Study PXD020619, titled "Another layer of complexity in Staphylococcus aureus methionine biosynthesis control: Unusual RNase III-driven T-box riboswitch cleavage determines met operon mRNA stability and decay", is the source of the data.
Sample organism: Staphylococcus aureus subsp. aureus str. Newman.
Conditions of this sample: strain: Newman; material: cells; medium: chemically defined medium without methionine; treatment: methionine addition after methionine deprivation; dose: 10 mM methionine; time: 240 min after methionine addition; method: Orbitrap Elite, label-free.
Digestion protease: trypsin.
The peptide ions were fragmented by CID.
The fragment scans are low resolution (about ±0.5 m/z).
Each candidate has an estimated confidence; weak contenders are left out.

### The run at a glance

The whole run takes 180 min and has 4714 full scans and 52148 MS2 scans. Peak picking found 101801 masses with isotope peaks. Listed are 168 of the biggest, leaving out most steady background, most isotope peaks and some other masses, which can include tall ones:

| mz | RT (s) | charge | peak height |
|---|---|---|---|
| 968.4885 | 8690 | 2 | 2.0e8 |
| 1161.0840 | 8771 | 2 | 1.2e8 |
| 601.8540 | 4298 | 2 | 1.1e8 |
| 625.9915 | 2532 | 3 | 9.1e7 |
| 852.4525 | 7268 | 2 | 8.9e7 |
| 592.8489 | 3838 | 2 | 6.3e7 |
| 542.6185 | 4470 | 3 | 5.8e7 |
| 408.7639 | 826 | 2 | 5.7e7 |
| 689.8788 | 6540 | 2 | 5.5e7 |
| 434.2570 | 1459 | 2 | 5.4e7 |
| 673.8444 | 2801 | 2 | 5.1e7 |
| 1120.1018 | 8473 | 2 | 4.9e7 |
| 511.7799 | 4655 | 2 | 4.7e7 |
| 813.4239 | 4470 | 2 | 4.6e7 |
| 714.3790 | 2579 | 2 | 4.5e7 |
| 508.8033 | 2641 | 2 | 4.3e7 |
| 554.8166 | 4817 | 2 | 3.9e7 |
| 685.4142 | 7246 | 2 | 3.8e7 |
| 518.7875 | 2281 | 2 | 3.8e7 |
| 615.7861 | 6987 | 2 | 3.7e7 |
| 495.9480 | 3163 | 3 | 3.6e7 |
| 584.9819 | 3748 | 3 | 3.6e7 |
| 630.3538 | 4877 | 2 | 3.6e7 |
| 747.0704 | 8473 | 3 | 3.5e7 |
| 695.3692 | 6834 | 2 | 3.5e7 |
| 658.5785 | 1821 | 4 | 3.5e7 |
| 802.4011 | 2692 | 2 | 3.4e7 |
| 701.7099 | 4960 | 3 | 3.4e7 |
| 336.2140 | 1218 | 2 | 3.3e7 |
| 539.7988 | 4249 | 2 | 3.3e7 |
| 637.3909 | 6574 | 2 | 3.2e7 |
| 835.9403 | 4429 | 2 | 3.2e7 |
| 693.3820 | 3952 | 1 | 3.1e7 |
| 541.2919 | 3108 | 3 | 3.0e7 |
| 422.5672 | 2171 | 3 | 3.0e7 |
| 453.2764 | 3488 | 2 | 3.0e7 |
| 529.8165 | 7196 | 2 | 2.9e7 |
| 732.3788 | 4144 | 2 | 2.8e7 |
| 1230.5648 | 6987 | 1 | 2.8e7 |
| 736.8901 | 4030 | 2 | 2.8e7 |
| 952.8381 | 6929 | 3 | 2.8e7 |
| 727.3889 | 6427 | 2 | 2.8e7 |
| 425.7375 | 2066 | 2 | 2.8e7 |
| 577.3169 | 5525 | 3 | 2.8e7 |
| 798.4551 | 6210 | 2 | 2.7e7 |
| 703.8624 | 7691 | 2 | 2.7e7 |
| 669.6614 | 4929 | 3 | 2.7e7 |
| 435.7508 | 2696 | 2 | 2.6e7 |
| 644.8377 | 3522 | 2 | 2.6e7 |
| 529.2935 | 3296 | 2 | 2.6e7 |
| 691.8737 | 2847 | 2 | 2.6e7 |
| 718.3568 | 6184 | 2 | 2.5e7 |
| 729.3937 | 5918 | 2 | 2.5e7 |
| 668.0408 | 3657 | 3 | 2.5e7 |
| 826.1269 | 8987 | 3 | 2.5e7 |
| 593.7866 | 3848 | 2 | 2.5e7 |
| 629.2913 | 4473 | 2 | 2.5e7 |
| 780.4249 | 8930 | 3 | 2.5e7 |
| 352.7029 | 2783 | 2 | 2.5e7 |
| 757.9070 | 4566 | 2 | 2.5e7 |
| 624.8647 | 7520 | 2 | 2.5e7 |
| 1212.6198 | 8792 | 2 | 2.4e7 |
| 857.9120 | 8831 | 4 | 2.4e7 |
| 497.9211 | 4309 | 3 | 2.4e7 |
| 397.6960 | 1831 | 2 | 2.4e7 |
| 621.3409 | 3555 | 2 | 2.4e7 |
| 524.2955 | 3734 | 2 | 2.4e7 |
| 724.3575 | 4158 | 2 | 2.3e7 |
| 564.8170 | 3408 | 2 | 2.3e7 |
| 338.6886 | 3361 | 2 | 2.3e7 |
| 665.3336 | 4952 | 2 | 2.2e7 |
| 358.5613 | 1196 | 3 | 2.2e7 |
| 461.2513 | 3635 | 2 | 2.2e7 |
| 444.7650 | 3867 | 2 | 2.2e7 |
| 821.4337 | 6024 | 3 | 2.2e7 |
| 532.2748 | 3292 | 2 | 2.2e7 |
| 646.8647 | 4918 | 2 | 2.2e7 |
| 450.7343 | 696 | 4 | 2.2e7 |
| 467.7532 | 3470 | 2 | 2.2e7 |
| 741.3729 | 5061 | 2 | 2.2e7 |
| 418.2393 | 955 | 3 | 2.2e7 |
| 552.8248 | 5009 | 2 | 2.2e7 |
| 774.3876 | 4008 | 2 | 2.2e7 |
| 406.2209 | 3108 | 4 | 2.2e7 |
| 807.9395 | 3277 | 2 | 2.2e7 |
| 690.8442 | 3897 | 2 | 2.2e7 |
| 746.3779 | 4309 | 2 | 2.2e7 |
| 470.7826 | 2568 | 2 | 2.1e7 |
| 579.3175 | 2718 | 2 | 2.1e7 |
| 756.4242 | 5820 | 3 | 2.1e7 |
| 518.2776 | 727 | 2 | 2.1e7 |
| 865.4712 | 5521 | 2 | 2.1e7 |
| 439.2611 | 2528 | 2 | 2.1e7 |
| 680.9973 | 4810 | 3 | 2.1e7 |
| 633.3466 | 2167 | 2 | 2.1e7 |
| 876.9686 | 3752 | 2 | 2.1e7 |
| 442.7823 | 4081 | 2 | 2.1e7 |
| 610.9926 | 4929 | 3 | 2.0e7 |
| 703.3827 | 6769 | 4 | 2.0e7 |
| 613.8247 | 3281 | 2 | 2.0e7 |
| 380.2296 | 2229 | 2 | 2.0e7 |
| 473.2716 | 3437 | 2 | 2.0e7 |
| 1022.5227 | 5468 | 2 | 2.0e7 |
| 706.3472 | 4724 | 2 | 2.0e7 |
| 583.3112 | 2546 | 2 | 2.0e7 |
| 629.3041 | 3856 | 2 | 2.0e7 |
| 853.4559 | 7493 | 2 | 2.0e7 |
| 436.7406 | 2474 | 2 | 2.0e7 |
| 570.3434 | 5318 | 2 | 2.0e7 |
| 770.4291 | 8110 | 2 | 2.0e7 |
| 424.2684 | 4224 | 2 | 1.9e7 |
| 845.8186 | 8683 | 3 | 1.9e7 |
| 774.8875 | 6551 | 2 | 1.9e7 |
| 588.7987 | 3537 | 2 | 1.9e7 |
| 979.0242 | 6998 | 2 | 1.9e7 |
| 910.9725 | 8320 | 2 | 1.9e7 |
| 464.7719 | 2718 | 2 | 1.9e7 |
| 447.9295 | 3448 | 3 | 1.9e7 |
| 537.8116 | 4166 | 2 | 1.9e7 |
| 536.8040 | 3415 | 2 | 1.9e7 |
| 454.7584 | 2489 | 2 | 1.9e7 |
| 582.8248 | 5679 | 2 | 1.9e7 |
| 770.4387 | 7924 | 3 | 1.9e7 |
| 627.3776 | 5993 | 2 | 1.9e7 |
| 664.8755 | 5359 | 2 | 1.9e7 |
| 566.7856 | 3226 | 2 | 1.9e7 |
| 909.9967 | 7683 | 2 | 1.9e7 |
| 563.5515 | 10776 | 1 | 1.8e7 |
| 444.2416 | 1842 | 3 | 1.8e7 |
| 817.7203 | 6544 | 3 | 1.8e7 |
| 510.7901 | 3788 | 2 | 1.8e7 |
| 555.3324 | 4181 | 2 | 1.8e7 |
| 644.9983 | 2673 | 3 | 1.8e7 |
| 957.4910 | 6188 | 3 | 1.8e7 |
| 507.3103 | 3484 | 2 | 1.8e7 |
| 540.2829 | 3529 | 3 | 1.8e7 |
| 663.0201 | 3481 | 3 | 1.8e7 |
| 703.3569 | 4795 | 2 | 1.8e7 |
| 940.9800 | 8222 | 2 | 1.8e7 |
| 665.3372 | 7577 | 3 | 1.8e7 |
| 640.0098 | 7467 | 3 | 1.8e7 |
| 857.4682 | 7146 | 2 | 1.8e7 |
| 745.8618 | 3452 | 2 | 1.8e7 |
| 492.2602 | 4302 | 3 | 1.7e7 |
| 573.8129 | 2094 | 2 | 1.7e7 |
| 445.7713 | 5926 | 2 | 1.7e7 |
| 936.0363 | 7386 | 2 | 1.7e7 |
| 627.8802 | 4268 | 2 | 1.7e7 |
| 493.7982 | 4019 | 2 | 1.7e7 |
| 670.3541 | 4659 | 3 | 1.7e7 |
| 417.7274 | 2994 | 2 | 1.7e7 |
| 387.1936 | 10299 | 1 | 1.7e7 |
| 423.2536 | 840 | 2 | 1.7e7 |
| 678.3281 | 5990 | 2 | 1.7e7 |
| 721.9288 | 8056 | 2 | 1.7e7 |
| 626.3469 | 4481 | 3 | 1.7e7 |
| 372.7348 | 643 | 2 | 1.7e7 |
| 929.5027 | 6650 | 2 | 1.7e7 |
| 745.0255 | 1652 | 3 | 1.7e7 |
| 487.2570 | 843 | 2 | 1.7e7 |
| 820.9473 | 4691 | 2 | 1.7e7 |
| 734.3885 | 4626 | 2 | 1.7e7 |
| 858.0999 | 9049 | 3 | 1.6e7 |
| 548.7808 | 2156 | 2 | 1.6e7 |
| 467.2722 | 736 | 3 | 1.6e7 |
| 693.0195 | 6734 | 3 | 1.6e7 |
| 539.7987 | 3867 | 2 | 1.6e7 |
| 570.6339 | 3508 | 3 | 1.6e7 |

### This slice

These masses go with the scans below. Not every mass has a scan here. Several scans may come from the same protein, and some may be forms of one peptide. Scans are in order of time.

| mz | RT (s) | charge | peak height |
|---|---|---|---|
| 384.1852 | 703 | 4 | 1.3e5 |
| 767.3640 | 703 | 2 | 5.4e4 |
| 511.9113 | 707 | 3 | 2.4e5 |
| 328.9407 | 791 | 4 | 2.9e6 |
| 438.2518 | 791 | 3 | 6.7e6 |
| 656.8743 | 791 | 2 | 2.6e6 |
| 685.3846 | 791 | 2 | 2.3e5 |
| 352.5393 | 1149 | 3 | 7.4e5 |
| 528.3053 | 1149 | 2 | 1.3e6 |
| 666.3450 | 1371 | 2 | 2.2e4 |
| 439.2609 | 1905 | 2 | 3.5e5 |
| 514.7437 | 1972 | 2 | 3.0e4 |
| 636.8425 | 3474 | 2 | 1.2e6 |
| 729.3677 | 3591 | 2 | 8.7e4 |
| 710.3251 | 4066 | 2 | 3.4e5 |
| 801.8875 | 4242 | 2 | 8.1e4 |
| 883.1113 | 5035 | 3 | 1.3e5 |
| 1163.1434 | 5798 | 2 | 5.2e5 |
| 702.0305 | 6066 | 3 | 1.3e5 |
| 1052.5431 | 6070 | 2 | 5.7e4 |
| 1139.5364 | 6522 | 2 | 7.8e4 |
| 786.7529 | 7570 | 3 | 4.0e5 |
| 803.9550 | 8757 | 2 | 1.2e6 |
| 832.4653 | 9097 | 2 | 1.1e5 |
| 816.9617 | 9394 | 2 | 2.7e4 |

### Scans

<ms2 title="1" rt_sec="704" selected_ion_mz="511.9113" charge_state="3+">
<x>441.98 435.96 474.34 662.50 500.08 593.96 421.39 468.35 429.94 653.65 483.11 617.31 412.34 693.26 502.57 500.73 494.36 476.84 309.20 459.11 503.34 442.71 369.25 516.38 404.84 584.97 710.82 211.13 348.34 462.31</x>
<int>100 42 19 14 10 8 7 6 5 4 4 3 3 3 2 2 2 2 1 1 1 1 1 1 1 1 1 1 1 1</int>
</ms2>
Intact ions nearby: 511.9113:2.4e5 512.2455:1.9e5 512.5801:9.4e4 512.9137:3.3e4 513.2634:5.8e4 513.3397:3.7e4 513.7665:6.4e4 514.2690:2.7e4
Marked peaks:
y5+ 617.31
y7++ 421.39
y10++ 593.96
y11++ 662.50
y11+++ 441.98
y12+++ 474.34
b6+ 693.26
y7-H2O++ 412.34
y11-H2O+++ 435.96
First choice: LPHSEESHTFHGR
Match probability: 99%
Also possible: none found

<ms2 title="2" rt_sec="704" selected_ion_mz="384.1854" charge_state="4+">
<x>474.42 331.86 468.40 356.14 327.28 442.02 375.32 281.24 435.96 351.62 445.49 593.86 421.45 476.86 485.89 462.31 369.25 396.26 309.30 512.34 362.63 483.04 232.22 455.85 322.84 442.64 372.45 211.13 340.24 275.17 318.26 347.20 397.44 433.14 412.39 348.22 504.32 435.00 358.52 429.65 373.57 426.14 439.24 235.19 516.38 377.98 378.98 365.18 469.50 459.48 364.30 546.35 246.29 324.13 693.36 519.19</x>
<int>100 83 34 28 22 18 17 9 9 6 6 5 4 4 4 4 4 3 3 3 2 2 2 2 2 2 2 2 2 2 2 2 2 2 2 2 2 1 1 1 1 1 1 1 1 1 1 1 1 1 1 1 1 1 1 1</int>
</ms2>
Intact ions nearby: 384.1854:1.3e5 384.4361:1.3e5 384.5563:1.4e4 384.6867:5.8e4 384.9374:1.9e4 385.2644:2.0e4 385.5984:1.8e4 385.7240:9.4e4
Same neutral mass as scan 1, in a different charge state and at about the same time. Recurring here: scan 1's y7++, y10++, y11+++ and y12+++.
Marked peaks:
y2+ 232.22
y3+ 369.25
y5++ 309.30
y7++ 421.45
y7+++ 281.24
y8++ 485.89
y10++ 593.86
y11+++ 442.02
y12+++ 474.42
y11-H2O+++ 435.96
y12-H2O+++ 468.40
First choice: LPHSEESHTFHGR
Match probability: 99%
Also possible: none found

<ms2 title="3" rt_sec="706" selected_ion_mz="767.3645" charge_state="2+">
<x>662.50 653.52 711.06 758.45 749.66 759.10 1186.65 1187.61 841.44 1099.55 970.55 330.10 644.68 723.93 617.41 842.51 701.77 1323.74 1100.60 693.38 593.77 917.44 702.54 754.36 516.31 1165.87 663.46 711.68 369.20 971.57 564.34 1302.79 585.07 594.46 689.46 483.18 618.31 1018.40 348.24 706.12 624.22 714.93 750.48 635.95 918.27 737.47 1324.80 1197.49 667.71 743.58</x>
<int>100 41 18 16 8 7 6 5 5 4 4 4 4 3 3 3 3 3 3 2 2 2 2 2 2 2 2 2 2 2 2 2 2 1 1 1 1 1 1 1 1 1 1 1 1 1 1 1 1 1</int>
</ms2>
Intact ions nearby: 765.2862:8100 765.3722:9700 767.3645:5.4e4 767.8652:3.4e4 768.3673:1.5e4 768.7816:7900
The same neutral mass as scan 1, at another charge and at about the same time. Recurring here: scan 1's b6+, y5+, y10++ and y11++.
Marked peaks:
y4+ 516.31
y5+ 617.41
y6+ 754.36
y7+ 841.44
y8+ 970.55
y9+ 1099.55
y10+ 1186.65
y10++ 593.77
y11+ 1323.74
y11++ 662.50
y12++ 711.06
b6+ 693.38
b8+ 917.44
y11-H2O++ 653.52
b3-H2O+ 330.10
p-H2O++ 758.45
y5+ M+1 618.31
y7+ M+1 842.51
b8+ M+1 918.27
y8+ M+1 971.57
y9+ M+1 1100.60
y10+ M+1 1187.61
y11+ M+1 1324.80
First choice: LPHSEESHTFHGR
Match probability: 99%
Also possible: none found

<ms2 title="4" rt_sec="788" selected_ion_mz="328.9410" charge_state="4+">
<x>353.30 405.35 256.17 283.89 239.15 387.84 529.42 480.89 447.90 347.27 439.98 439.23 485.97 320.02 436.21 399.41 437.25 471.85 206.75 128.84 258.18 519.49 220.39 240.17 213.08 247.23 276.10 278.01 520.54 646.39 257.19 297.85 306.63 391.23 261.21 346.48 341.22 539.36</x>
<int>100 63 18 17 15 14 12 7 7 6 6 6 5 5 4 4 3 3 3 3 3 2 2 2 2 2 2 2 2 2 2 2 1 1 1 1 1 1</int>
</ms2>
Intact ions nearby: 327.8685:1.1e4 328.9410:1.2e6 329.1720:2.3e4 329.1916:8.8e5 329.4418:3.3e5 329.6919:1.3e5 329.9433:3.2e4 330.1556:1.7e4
Marked peaks:
y3+ 436.21
y6++ 387.84
y8++ 480.89
y9++ 529.42
y10+++ 405.35
b2+ 256.17
b3+ 353.30
b5+ 539.36
b8++ 439.23
b9++ 519.49
y2-H2O+ 258.18
b2-NH3+ 239.15
First choice: VRPSVKPIC[+57.0215]EK
Match probability: 99%
Also possible: none found

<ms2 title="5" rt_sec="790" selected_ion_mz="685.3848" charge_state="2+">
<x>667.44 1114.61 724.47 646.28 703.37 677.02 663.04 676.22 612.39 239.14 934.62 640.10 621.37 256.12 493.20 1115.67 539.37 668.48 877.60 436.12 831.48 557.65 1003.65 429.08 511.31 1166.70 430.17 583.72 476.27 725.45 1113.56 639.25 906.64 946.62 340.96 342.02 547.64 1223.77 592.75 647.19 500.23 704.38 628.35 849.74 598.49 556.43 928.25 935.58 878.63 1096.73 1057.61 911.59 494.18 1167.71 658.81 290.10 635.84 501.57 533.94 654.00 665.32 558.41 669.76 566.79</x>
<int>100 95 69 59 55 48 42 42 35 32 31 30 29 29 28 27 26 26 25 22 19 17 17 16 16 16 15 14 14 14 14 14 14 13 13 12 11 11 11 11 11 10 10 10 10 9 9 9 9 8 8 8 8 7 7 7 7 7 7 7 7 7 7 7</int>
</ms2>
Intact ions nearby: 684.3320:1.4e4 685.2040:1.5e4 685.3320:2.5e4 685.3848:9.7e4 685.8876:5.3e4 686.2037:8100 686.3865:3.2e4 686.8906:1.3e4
Against scan 4, this peptide measures about 57.02 Da heavier. Shared peaks include scan 4's b2+, b5+ and y3+.
Marked peaks:
y3+ 436.12
y5+ 646.28
y6+ 831.48
y9+ 1114.61
y10++ 635.84
b2+ 256.12
b5+ 539.37
b6+ 724.47
b8+ 934.62
b10+ 1223.77
b10++ 612.39
y5-H2O+ 628.35
b2-NH3+ 239.14
a5+ 511.31
a8+ 906.64
p-H2O++ 676.22
y5+ M+1 647.19
b6+ M+1 725.45
b8+ M+1 935.58
y9+ M+1 1115.67
First choice: VRPSVK[+57.0215]PIC[+57.0215]EK
Match probability: 70%
Also possible: none found

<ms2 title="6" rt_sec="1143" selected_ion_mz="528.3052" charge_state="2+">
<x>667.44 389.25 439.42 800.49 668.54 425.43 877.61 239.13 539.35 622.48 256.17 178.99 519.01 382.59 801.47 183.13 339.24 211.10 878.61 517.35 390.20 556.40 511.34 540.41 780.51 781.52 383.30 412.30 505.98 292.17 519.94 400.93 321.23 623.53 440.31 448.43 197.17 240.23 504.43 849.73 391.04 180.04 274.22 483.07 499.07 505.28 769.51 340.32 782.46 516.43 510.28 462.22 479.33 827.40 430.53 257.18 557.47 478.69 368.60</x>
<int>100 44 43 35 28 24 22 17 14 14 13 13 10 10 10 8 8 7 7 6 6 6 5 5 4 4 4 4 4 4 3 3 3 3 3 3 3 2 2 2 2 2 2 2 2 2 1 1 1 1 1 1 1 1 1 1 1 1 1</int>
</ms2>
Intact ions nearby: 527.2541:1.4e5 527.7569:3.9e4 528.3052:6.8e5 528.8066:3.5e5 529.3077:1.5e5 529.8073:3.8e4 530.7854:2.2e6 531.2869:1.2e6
Relative to scan 4, this peptide measures about 257.14 Da lighter. Shared peaks include scan 4's b2+, b5+ and b8++. Moved by the same mass, divided by the ion's charge: scan 4's y3+ to 178.99 (y1+ here), y9++ to 400.93 (y7++ here).
Marked peaks:
y1+ 178.99
y2+ 292.17
y3+ 389.25
y4+ 517.35
y7+ 800.49
y7++ 400.93
b2+ 256.17
b4+ 440.31
b5+ 539.35
b6+ 667.44
b8+ 877.61
b8++ 439.42
b2-NH3+ 239.13
a4+ 412.30
a5+ 511.34
y3+ M+1 390.20
b5+ M+1 540.41
b6+ M+1 668.54
y7+ M+1 801.47
b8+ M+1 878.61
First choice: VRPSVKPIC[+57.0215]
Match probability: 99%
Also possible: none found

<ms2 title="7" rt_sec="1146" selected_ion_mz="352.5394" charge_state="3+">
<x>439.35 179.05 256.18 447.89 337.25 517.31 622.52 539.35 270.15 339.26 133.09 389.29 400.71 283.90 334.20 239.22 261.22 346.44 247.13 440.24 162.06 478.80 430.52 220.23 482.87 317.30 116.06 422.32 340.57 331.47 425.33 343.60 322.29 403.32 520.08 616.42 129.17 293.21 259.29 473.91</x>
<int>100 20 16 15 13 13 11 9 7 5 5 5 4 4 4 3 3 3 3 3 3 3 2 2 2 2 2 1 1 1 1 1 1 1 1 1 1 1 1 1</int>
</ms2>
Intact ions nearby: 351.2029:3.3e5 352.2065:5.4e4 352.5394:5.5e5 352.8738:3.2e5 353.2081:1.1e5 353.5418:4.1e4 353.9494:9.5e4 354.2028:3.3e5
The same neutral mass as scan 6, in a different charge state and at about the same time. Shared peaks include scan 6's b2+, b5+, b8++, y1+, y3+, y4+ and y7++.
Marked peaks:
y1+ 179.05
y3+ 389.29
y4+ 517.31
y7++ 400.71
y8++ 478.80
b2+ 256.18
b5+ 539.35
b5++ 270.15
b6++ 334.20
b8++ 439.35
b2-NH3+ 239.22
b5-H2O++ 261.22
First choice: VRPSVKPIC[+57.0215]
Match probability: 99%
Also possible: none found

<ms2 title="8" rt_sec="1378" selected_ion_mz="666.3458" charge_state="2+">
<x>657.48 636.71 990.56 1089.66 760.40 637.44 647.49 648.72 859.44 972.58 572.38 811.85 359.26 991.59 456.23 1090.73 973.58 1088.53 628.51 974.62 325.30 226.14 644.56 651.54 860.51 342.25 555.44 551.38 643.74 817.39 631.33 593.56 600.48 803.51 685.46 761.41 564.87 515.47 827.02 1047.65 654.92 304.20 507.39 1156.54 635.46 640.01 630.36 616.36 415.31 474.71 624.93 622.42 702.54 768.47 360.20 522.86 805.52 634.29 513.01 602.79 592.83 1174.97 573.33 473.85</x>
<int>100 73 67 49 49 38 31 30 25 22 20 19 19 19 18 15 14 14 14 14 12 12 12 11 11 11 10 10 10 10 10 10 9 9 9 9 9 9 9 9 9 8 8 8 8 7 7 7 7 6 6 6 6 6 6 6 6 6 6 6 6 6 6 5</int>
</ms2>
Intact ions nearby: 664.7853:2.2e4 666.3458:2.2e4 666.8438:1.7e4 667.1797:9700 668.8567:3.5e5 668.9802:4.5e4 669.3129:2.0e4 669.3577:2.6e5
Marked peaks:
y5+ 647.49
y6+ 760.40
y7+ 859.44
y8+ 990.56
y9+ 1089.66
b3+ 342.25
b5+ 572.38
b6+ 685.46
b9+ 1088.53
b10++ 593.56
y5-NH3+ 630.36
y8-H2O+ 972.58
b3-NH3+ 325.30
b4-NH3+ 456.23
b5-NH3+ 555.44
b2-NH3+ or y2-H2O+ 226.14
p-H2O++ 657.48
b5+ M+1 573.33
y6+ M+1 761.41
y7+ M+1 860.51
y8-H2O+ M+1 973.58
y8+ M+1 991.59
y9+ M+1 1090.73
First choice: [+57.0215]-GKVMVIC[+57.0215]ENPK
Match probability: 50%
Also possible: GK[+57.0215]VMVIC[+57.0215]ENPK 25%
Localization is not certain.

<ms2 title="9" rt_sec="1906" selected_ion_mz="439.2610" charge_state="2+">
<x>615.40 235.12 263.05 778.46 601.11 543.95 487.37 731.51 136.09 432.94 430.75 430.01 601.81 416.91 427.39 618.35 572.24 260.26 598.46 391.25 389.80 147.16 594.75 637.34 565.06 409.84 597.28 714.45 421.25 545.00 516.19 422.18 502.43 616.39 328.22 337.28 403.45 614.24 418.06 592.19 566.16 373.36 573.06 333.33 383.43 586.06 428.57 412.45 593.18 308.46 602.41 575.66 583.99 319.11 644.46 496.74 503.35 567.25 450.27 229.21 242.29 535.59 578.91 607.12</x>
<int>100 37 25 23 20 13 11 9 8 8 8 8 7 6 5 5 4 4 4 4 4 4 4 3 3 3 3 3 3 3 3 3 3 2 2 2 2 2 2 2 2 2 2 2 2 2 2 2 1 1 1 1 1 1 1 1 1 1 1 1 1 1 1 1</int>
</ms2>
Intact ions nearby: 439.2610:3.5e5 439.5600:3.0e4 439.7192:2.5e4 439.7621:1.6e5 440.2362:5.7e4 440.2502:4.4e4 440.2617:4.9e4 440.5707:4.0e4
Marked peaks:
y1+ 147.16
y2+ 260.26
y4+ 487.37
y5+ 615.40
y6+ 778.46
y6++ 389.80
b2+ 263.05
b3+ 391.25
b5+ 618.35
b6+ 731.51
y5-NH3+ 598.46
b6-NH3+ 714.45
a2+ 235.12
imm(Y) 136.09
y5+ M+1 616.39
First choice: VYQNIIK
Match probability: 99%
Also possible: none found

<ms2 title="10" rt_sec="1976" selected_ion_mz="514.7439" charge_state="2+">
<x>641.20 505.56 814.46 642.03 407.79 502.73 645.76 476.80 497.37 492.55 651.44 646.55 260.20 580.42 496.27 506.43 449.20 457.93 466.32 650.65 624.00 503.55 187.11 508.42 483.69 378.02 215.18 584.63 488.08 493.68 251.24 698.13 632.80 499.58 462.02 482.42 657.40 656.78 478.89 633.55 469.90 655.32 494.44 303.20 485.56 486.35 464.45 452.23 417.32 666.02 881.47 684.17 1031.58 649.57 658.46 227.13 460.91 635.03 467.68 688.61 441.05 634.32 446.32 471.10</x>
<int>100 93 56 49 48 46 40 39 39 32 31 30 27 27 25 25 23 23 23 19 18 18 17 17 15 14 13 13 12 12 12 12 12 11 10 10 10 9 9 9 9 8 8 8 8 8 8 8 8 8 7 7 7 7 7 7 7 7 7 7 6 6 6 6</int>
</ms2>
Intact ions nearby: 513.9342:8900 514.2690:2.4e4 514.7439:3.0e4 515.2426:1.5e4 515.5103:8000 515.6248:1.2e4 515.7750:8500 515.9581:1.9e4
Marked peaks:
y3+ 303.20
y4+ 417.32
y5+ 580.42
y6+ 651.44
y7+ 814.46
y7++ 407.79
b2+ 215.18
b3+ 378.02
b4+ 449.20
a2+ 187.11
p-H2O++ 505.56
First choice: DVYAYNGAR
Match probability: 99%
Also possible: none found

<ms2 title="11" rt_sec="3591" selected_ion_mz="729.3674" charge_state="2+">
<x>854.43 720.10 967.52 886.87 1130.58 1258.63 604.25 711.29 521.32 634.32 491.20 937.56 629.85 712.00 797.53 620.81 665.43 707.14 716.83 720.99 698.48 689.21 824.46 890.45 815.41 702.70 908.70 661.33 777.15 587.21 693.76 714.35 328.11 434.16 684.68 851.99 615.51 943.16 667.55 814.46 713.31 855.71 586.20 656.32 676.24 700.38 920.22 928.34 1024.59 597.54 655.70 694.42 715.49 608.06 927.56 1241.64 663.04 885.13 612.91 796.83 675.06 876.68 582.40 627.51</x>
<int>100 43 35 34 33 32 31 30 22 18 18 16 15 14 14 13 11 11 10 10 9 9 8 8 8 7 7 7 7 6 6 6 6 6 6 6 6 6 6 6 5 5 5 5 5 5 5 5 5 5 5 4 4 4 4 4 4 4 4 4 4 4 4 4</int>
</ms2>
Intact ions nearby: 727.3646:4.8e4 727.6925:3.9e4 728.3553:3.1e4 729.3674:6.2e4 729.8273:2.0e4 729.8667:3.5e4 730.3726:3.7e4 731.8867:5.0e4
Marked peaks:
y4+ 434.16
y5+ 521.32
y6+ 634.32
y7+ 797.53
y8+ 854.43
y9+ 967.52
y10+ 1130.58
y11+ 1258.63
y11++ 629.85
b3+ 328.11
b4+ 491.20
b5+ 604.25
b6+ 661.33
b7+ 824.46
b8+ 937.56
b9+ 1024.59
y11-NH3+ 1241.64
y11-H2O++ 620.81
b5-NH3+ 587.21
p-H2O++ 720.10
First choice: AQQYIGYLSTGEK
Match probability: 99%
Also possible: none found

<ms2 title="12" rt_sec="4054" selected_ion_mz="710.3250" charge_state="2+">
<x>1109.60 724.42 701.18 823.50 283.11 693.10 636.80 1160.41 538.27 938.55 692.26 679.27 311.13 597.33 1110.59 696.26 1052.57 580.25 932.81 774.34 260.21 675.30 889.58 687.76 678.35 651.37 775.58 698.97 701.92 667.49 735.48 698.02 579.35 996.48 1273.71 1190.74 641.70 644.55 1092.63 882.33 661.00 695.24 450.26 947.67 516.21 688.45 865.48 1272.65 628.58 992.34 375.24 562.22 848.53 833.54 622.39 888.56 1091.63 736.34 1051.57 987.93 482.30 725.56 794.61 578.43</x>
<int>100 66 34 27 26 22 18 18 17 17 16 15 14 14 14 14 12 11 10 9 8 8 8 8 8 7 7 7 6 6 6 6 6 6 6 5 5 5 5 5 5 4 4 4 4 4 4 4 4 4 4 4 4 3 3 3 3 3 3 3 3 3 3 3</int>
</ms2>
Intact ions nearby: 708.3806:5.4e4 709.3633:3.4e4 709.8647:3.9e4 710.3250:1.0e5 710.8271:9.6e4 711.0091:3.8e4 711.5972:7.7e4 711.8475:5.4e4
Marked peaks:
y2+ 260.21
y3+ 375.24
y4+ 538.27
y5+ 667.49
y6+ 724.42
y7+ 823.50
y8+ 938.55
y9+ 1052.57
y10+ 1109.60
y11+ 1272.65
y11++ 636.80
b2+ 311.13
b4+ 482.30
b5+ 597.33
b6+ 696.26
b8+ 882.33
b10+ 1160.41
b11+ 1273.71
y10-H2O+ 1091.63
y10-NH3+ 1092.63
b5-H2O+ 579.35
b5-NH3+ 580.25
b6-H2O+ 678.35
b6-NH3+ 679.27
b7-H2O+ 735.48
b8-NH3+ 865.48
a2+ 283.11
p-H2O++ 701.18
y6+ M+1 725.56
y10+ M+1 1110.59
First choice: FYGNDVGEYDIK
Match probability: 99%
Also possible: none found

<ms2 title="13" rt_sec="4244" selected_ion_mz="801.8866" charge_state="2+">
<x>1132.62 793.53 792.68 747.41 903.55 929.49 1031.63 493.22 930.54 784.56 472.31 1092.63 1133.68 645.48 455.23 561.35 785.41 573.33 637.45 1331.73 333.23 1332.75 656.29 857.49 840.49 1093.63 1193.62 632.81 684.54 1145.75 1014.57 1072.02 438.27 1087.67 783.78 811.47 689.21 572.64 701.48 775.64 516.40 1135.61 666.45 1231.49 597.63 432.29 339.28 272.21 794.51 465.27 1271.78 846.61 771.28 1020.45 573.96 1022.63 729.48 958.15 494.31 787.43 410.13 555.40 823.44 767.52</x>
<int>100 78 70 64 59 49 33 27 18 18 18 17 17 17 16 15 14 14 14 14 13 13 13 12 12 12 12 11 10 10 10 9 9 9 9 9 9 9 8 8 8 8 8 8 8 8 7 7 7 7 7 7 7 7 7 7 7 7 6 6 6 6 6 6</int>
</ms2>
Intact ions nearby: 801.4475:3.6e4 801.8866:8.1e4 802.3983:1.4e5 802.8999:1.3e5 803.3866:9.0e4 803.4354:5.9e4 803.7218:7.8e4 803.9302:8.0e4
Marked peaks:
y4+ 516.40
y5+ 645.48
y6+ 792.68
y7+ 929.49
y7++ 465.27
y8+ 1092.63
y9+ 1193.62
y9++ 597.63
b3+ 339.28
b4+ 410.13
b7+ 811.47
b9+ 1087.67
b5-H2O+ 493.22
y7+ M+1 930.54
y8+ M+1 1093.63
First choice: [-17.0265]-QNLATYHFENQVR
Match probability: 99%
Also possible: none found

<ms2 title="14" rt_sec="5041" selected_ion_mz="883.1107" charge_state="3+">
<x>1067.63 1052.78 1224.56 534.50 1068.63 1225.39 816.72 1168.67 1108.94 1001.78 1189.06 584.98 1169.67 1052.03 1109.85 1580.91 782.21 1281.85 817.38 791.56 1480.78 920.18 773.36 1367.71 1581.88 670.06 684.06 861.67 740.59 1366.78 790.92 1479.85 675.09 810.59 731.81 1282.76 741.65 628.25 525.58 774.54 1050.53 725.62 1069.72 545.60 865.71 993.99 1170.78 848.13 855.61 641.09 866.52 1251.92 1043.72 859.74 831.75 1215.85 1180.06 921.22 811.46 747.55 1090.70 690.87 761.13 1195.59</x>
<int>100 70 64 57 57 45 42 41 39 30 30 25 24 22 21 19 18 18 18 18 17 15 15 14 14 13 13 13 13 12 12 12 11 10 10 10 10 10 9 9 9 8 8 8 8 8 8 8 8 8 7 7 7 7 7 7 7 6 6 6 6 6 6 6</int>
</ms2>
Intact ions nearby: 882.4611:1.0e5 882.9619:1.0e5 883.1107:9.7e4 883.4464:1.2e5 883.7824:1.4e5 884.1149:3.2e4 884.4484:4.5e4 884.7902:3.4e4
Marked peaks:
y8+ 855.61
y10+ 1067.63
y10++ 534.50
y11+ 1168.67
y12+ 1281.85
y15++ 848.13
y17++ 920.18
y18++ 1001.78
y19++ 1052.03
y20++ 1108.94
y21++ 1189.06
y22++ 1224.56
y22+++ 816.72
b10+ 1090.70
b12+ 1366.78
b12++ 684.06
b13+ 1479.85
b13++ 740.59
b14+ 1580.91
b14++ 790.92
y10-NH3+ 1050.53
b6-H2O+ 628.25
b12-H2O++ 675.09
b14-H2O++ 782.21
y16+++ or y11++ 584.98
y10+ M+1 1068.63
y11+ M+1 1169.67
y12+ M+1 1282.76
b14+ M+1 1581.88
First choice: SIAC[+57.0215]LTYSGHYIITPDNGSLSHIK
Match probability: 99%
Also possible: none found

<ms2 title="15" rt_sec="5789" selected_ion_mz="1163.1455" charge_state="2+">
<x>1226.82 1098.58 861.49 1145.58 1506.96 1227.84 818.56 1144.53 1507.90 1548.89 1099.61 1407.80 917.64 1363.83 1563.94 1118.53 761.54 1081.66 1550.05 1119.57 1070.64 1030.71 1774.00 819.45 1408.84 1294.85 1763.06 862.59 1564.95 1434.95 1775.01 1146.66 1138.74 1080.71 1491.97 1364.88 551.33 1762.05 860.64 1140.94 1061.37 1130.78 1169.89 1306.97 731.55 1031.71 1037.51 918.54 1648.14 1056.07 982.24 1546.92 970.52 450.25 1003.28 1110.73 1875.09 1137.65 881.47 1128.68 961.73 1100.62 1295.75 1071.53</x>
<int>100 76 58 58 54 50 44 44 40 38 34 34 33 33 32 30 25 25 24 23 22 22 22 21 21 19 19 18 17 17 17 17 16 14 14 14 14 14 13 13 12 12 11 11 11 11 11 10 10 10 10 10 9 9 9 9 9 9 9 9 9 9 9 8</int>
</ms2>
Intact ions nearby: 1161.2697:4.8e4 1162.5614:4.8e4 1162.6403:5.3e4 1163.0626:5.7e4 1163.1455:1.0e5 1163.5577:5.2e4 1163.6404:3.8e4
Marked peaks: none made
First choice: unassigned

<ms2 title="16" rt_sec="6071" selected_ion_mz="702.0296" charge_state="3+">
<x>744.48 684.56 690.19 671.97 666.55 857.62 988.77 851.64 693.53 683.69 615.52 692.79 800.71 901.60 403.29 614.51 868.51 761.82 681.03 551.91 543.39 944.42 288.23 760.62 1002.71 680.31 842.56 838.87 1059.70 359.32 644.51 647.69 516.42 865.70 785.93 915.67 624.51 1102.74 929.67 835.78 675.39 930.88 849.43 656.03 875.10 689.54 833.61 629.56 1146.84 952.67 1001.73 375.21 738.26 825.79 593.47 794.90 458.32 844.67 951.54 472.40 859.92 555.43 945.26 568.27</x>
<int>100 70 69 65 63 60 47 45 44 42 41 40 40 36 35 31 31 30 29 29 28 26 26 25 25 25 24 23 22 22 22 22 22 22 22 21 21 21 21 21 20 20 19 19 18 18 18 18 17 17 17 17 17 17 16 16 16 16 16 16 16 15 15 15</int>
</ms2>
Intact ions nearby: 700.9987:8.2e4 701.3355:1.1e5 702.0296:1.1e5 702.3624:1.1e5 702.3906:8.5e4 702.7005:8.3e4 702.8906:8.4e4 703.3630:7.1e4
Marked peaks:
y2+ 288.23
y3+ 403.29
y4+ 516.42
y5+ 629.56
y6+ 744.48
y7+ 857.62
y9+ 1001.73
y10+ 1102.74
y10++ 551.91
b4+ 458.32
b12++ 624.51
b13++ 681.03
b15++ 794.90
b16++ 851.64
b12-H2O++ 615.52
b13-H2O++ 671.97
b15-H2O++ 785.93
b16-H2O++ 842.56
First choice: EVTKNEDSVTGSIDILDIR
Match probability: 99%
Also possible: none found

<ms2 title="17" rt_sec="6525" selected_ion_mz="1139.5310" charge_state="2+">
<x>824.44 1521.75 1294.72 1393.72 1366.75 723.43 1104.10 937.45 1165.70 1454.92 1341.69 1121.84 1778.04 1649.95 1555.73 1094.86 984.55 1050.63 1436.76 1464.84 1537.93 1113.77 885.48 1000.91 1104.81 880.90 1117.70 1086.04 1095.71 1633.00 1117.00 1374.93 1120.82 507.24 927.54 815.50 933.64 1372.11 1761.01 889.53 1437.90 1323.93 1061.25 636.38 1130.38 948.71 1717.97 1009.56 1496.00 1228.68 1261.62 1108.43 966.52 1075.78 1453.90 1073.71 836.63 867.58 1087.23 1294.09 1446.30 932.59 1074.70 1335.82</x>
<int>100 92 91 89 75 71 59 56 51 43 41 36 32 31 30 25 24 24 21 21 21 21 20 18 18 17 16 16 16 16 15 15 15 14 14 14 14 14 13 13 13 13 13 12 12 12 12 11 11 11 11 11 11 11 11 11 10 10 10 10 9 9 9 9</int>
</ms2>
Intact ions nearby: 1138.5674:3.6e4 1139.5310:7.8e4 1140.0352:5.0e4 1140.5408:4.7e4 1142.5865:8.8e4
Marked peaks:
y4+ 507.24
y5+ 636.38
y6+ 723.43
y7+ 824.44
y8+ 937.45
y9+ 1050.63
y10+ 1165.70
y11+ 1294.72
y12+ 1393.72
y13+ 1464.84
y14+ 1521.75
y15+ 1649.95
y16+ 1778.04
y16++ 889.53
b9+ 885.48
b10+ 984.55
b12+ 1228.68
b13+ 1341.69
b14+ 1454.92
b15+ 1555.73
b9-H2O+ 867.58
b10-H2O+ 966.52
b14-H2O+ 1436.76
b15-H2O+ 1537.93
b14-H2O+ M+1 1437.90
First choice: DGQSIQQGAVEDILTSENMSR
Match probability: 99%
Also possible: none found

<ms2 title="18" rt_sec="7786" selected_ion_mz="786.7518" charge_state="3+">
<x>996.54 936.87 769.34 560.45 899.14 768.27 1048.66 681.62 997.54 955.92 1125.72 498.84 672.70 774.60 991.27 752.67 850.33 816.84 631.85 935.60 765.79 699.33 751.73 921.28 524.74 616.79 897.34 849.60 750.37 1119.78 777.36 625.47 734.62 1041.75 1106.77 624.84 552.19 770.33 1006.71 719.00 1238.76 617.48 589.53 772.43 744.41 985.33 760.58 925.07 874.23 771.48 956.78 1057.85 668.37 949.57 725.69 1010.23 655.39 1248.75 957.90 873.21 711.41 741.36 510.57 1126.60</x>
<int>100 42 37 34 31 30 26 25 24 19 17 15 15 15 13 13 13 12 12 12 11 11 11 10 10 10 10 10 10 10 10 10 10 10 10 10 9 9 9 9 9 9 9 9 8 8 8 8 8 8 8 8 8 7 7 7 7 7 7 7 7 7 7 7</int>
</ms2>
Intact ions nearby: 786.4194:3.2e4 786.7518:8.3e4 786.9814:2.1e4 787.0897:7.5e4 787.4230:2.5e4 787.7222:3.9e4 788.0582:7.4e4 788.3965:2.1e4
Marked peaks:
y8+ 996.54
y9+ 1125.72
y10+ 1238.76
y11++ 655.39
b9+ 935.60
b10+ 1048.66
b10++ 524.74
b11+ 1119.78
b11++ 560.45
b13++ 681.62
b19++ 1041.75
b13-H2O++ 672.70
y4+ or b11-NH3++ 552.19
y6+ or y13-H2O++ 752.67
y8+ M+1 997.54
y9+ M+1 1126.60
First choice: ITHGEINAVIALEPFTVEFEK as its M+1 isotope
Match probability: 90%
Also possible: none found

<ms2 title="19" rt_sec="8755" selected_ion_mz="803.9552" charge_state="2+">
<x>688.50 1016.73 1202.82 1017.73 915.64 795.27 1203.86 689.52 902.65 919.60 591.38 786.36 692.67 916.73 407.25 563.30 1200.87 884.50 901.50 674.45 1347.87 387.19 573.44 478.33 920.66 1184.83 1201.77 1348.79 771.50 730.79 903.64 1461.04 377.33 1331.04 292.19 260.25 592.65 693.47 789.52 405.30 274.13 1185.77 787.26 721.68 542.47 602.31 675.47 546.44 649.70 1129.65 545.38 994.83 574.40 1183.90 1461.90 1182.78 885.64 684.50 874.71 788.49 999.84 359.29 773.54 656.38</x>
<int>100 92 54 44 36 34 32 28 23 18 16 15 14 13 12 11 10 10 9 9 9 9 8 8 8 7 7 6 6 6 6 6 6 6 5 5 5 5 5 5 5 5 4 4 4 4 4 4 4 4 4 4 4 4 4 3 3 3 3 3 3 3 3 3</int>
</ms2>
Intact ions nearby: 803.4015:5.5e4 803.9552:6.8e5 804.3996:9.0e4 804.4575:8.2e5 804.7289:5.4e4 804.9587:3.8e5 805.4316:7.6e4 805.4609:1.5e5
Marked peaks:
y2+ 260.25
y3+ 407.25
y4+ 478.33
y6+ 688.50
y8+ 915.64
y9+ 1016.73
y10+ 1202.82
b3+ 292.19
b4+ 405.30
b6+ 692.67
b8+ 919.60
b10+ 1129.65
b11+ 1200.87
b12+ 1347.87
b13+ 1461.04
y10-H2O+ 1184.83
b3-H2O+ 274.13
b4-H2O+ 387.19
b6-H2O+ 674.45
b7-NH3+ 789.52
b8-H2O+ 901.50
b8-NH3+ 902.65
b11-H2O+ 1182.78
a4+ 377.33
a5+ 563.30
b5-H2O+ or y5-H2O+ 573.44
b5+ or y5+ 591.38
p-H2O++ 795.27
b6-H2O+ M+1 675.47
y6+ M+1 689.52
b8-NH3+ M+1 903.64
y8+ M+1 916.73
b8+ M+1 920.66
y9+ M+1 1017.73
b11+ M+1 1201.77
y10+ M+1 1203.86
b12+ M+1 1348.79
b13+ M+1 1461.90
First choice: FGSLWTNIPLAFLK
Match probability: 99%
Also possible: none found

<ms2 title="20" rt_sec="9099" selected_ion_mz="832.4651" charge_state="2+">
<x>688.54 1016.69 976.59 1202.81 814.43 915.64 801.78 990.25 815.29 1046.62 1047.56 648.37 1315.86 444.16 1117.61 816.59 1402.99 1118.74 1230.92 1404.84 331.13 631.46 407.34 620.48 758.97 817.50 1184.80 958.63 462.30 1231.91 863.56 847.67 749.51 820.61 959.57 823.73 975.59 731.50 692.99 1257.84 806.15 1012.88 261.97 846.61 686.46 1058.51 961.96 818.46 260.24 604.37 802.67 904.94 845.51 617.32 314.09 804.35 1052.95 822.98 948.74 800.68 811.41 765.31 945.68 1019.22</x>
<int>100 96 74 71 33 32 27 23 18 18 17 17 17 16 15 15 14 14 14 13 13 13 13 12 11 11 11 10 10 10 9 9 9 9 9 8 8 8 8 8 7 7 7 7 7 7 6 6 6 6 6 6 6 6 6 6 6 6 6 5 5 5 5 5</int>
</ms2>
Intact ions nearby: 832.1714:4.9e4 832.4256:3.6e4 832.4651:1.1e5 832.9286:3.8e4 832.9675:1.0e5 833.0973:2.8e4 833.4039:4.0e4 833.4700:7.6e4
Against scan 19, this peptide measures about 57.02 Da heavier. Shared peaks include that scan's y2+, y3+, y6+, y8+, y9+ and y10+. Moved by the same mass: scan 19's b4+ to 462.30, b6+ to 749.51, b8+ to 976.59, b11+ to 1257.84, b12+ to 1404.84.
Marked peaks:
y2+ 260.24
y3+ 407.34
y6+ 688.54
y7+ 801.78
y8+ 915.64
y9+ 1016.69
y10+ 1202.81
y11+ 1315.86
y12+ 1402.99
b4+ 462.30
b5+ 648.37
b6+ 749.51
b7+ 863.56
b8+ 976.59
b11+ 1257.84
b12+ 1404.84
y10-H2O+ 1184.80
y12-H2O++ 692.99
b3-H2O+ 331.13
b4-H2O+ 444.16
b6-H2O+ 731.50
b7-H2O+ 845.51
b7-NH3+ 846.61
b8-H2O+ 958.63
a5+ 620.48
p-H2O++ 823.73
y7+ M+1 802.67
First choice: [+57.0215]-FGSLWTNIPLAFLK
Match probability: 55%
Also possible: none found

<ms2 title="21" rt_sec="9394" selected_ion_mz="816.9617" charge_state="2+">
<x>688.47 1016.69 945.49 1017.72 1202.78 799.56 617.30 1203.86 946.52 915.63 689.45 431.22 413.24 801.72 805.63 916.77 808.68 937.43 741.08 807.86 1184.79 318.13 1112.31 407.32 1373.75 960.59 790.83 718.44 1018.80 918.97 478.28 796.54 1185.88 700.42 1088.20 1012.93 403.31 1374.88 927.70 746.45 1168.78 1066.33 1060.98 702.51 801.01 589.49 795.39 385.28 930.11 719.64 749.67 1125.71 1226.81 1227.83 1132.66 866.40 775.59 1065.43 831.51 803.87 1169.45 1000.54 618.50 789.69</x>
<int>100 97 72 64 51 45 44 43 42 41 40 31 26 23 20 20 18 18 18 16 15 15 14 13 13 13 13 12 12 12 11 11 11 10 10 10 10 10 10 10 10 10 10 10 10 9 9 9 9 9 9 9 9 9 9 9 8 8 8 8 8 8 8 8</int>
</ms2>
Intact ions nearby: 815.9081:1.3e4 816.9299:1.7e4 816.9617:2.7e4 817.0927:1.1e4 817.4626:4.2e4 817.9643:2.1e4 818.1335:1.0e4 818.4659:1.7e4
Against scan 19, this peptide measures about 26.01 Da heavier. The peaks in common include that scan's y3+, y4+, y6+, y8+, y9+ and y10+. Shifted by that mass: scan 19's b3+ to 318.13, b4+ to 431.22, b6+ to 718.44, b8+ to 945.49, b11+ to 1226.81.
Marked peaks:
y3+ 407.32
y4+ 478.28
y6+ 688.47
y8+ 915.63
y9+ 1016.69
y10+ 1202.78
b3+ 318.13
b4+ 431.22
b5+ 617.30
b6+ 718.44
b8+ 945.49
b11+ 1226.81
b12+ 1373.75
b4-H2O+ 413.24
b6-H2O+ 700.42
a4+ 403.31
p-H2O++ 807.86
b5+ M+1 618.50
y6+ M+1 689.45
y8+ M+1 916.77
b8+ M+1 946.52
y9+ M+1 1017.72
y10+ M+1 1203.86
b11+ M+1 1227.83
b12+ M+1 1374.88
First choice: [+26.0157]-FGSLWTNIPLAFLK
Match probability: 90%
Also possible: none found

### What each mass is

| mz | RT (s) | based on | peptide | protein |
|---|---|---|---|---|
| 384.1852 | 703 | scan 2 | LPHSEESHTFHGR | Uncharacterized protein (A0A0H3KAS3) |
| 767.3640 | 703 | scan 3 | LPHSEESHTFHGR | Uncharacterized protein (A0A0H3KAS3) |
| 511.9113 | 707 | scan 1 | LPHSEESHTFHGR | Uncharacterized protein (A0A0H3KAS3) |
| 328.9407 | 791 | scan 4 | VRPSVKPIC[+57.0215]EK | rpmJ |
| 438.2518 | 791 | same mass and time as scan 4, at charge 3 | VRPSVKPIC[+57.0215]EK | rpmJ |
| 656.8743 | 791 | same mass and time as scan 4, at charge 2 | VRPSVKPIC[+57.0215]EK | rpmJ |
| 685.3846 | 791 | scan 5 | VRPSVK[+57.0215]PIC[+57.0215]EK (uncertain) | rpmJ, if the peptide is right |
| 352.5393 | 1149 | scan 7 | VRPSVKPIC[+57.0215] | rpmJ |
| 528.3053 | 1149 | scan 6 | VRPSVKPIC[+57.0215] | rpmJ |
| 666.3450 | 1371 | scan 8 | [+57.0215]-GKVMVIC[+57.0215]ENPK (only a guess) | rpmJ, if the peptide is right |
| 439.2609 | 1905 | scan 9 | VYQNIIK | Uncharacterized protein (A0A0H3KAS3) |
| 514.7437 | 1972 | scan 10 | DVYAYNGAR | Uncharacterized protein (A0A0H3KAS3) |
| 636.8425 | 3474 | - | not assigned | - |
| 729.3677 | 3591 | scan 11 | AQQYIGYLSTGEK | ABC transporter, ATP-binding protein (A0A0H3K9T0) |
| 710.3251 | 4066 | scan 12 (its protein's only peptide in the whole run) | FYGNDVGEYDIK | Uncharacterized protein (A0A0H3KGA2) (rests on one peptide) |
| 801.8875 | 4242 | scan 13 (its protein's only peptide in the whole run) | [-17.0265]-QNLATYHFENQVR | trmR (rests on one peptide) |
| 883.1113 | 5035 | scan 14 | SIAC[+57.0215]LTYSGHYIITPDNGSLSHIK | Uncharacterized protein (A0A0H3KAS3) |
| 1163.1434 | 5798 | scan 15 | not assigned | - |
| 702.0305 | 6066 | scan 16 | EVTKNEDSVTGSIDILDIR | Uncharacterized protein (A0A0H3KAS3) |
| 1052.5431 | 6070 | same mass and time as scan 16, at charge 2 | EVTKNEDSVTGSIDILDIR | Uncharacterized protein (A0A0H3KAS3) |
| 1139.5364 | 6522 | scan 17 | DGQSIQQGAVEDILTSENMSR | ABC transporter, ATP-binding protein (A0A0H3K9T0) |
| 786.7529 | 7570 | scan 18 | ITHGEINAVIALEPFTVEFEK as its M+1 isotope | Putative long chain fatty acid-CoA ligase VraA (A0A0H3KAL4) |
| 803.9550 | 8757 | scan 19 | FGSLWTNIPLAFLK | Uncharacterized protein (A0A0H3KAS3) |
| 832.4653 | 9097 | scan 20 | [+57.0215]-FGSLWTNIPLAFLK (uncertain) | Uncharacterized protein (A0A0H3KAS3), if the peptide is right |
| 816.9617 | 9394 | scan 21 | [+26.0157]-FGSLWTNIPLAFLK | Uncharacterized protein (A0A0H3KAS3) |

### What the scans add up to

- Scans 1, 2, 3, 9, 10, 14, 16, 19 and 21: 6 peptides of Uncharacterized protein (NWMN_2584, A0A0H3KAS3). These scans cover residues 80-103, 121-142, 169-201 and 222-228 of its 282 residues. Scan 20 may belong here too.
- Scans 4, 6 and 7: 2 peptides of Large ribosomal subunit protein bL36 (rpmJ, A6QJ69). These scans cover residues 3-13 of its 37 residues. Scans 5 and 8 may belong here too.
- Scans 11 and 17: 2 peptides of ABC transporter, ATP-binding protein (NWMN_2055, A0A0H3K9T0). These scans cover residues 136-148 and 219-239 of its 260 residues.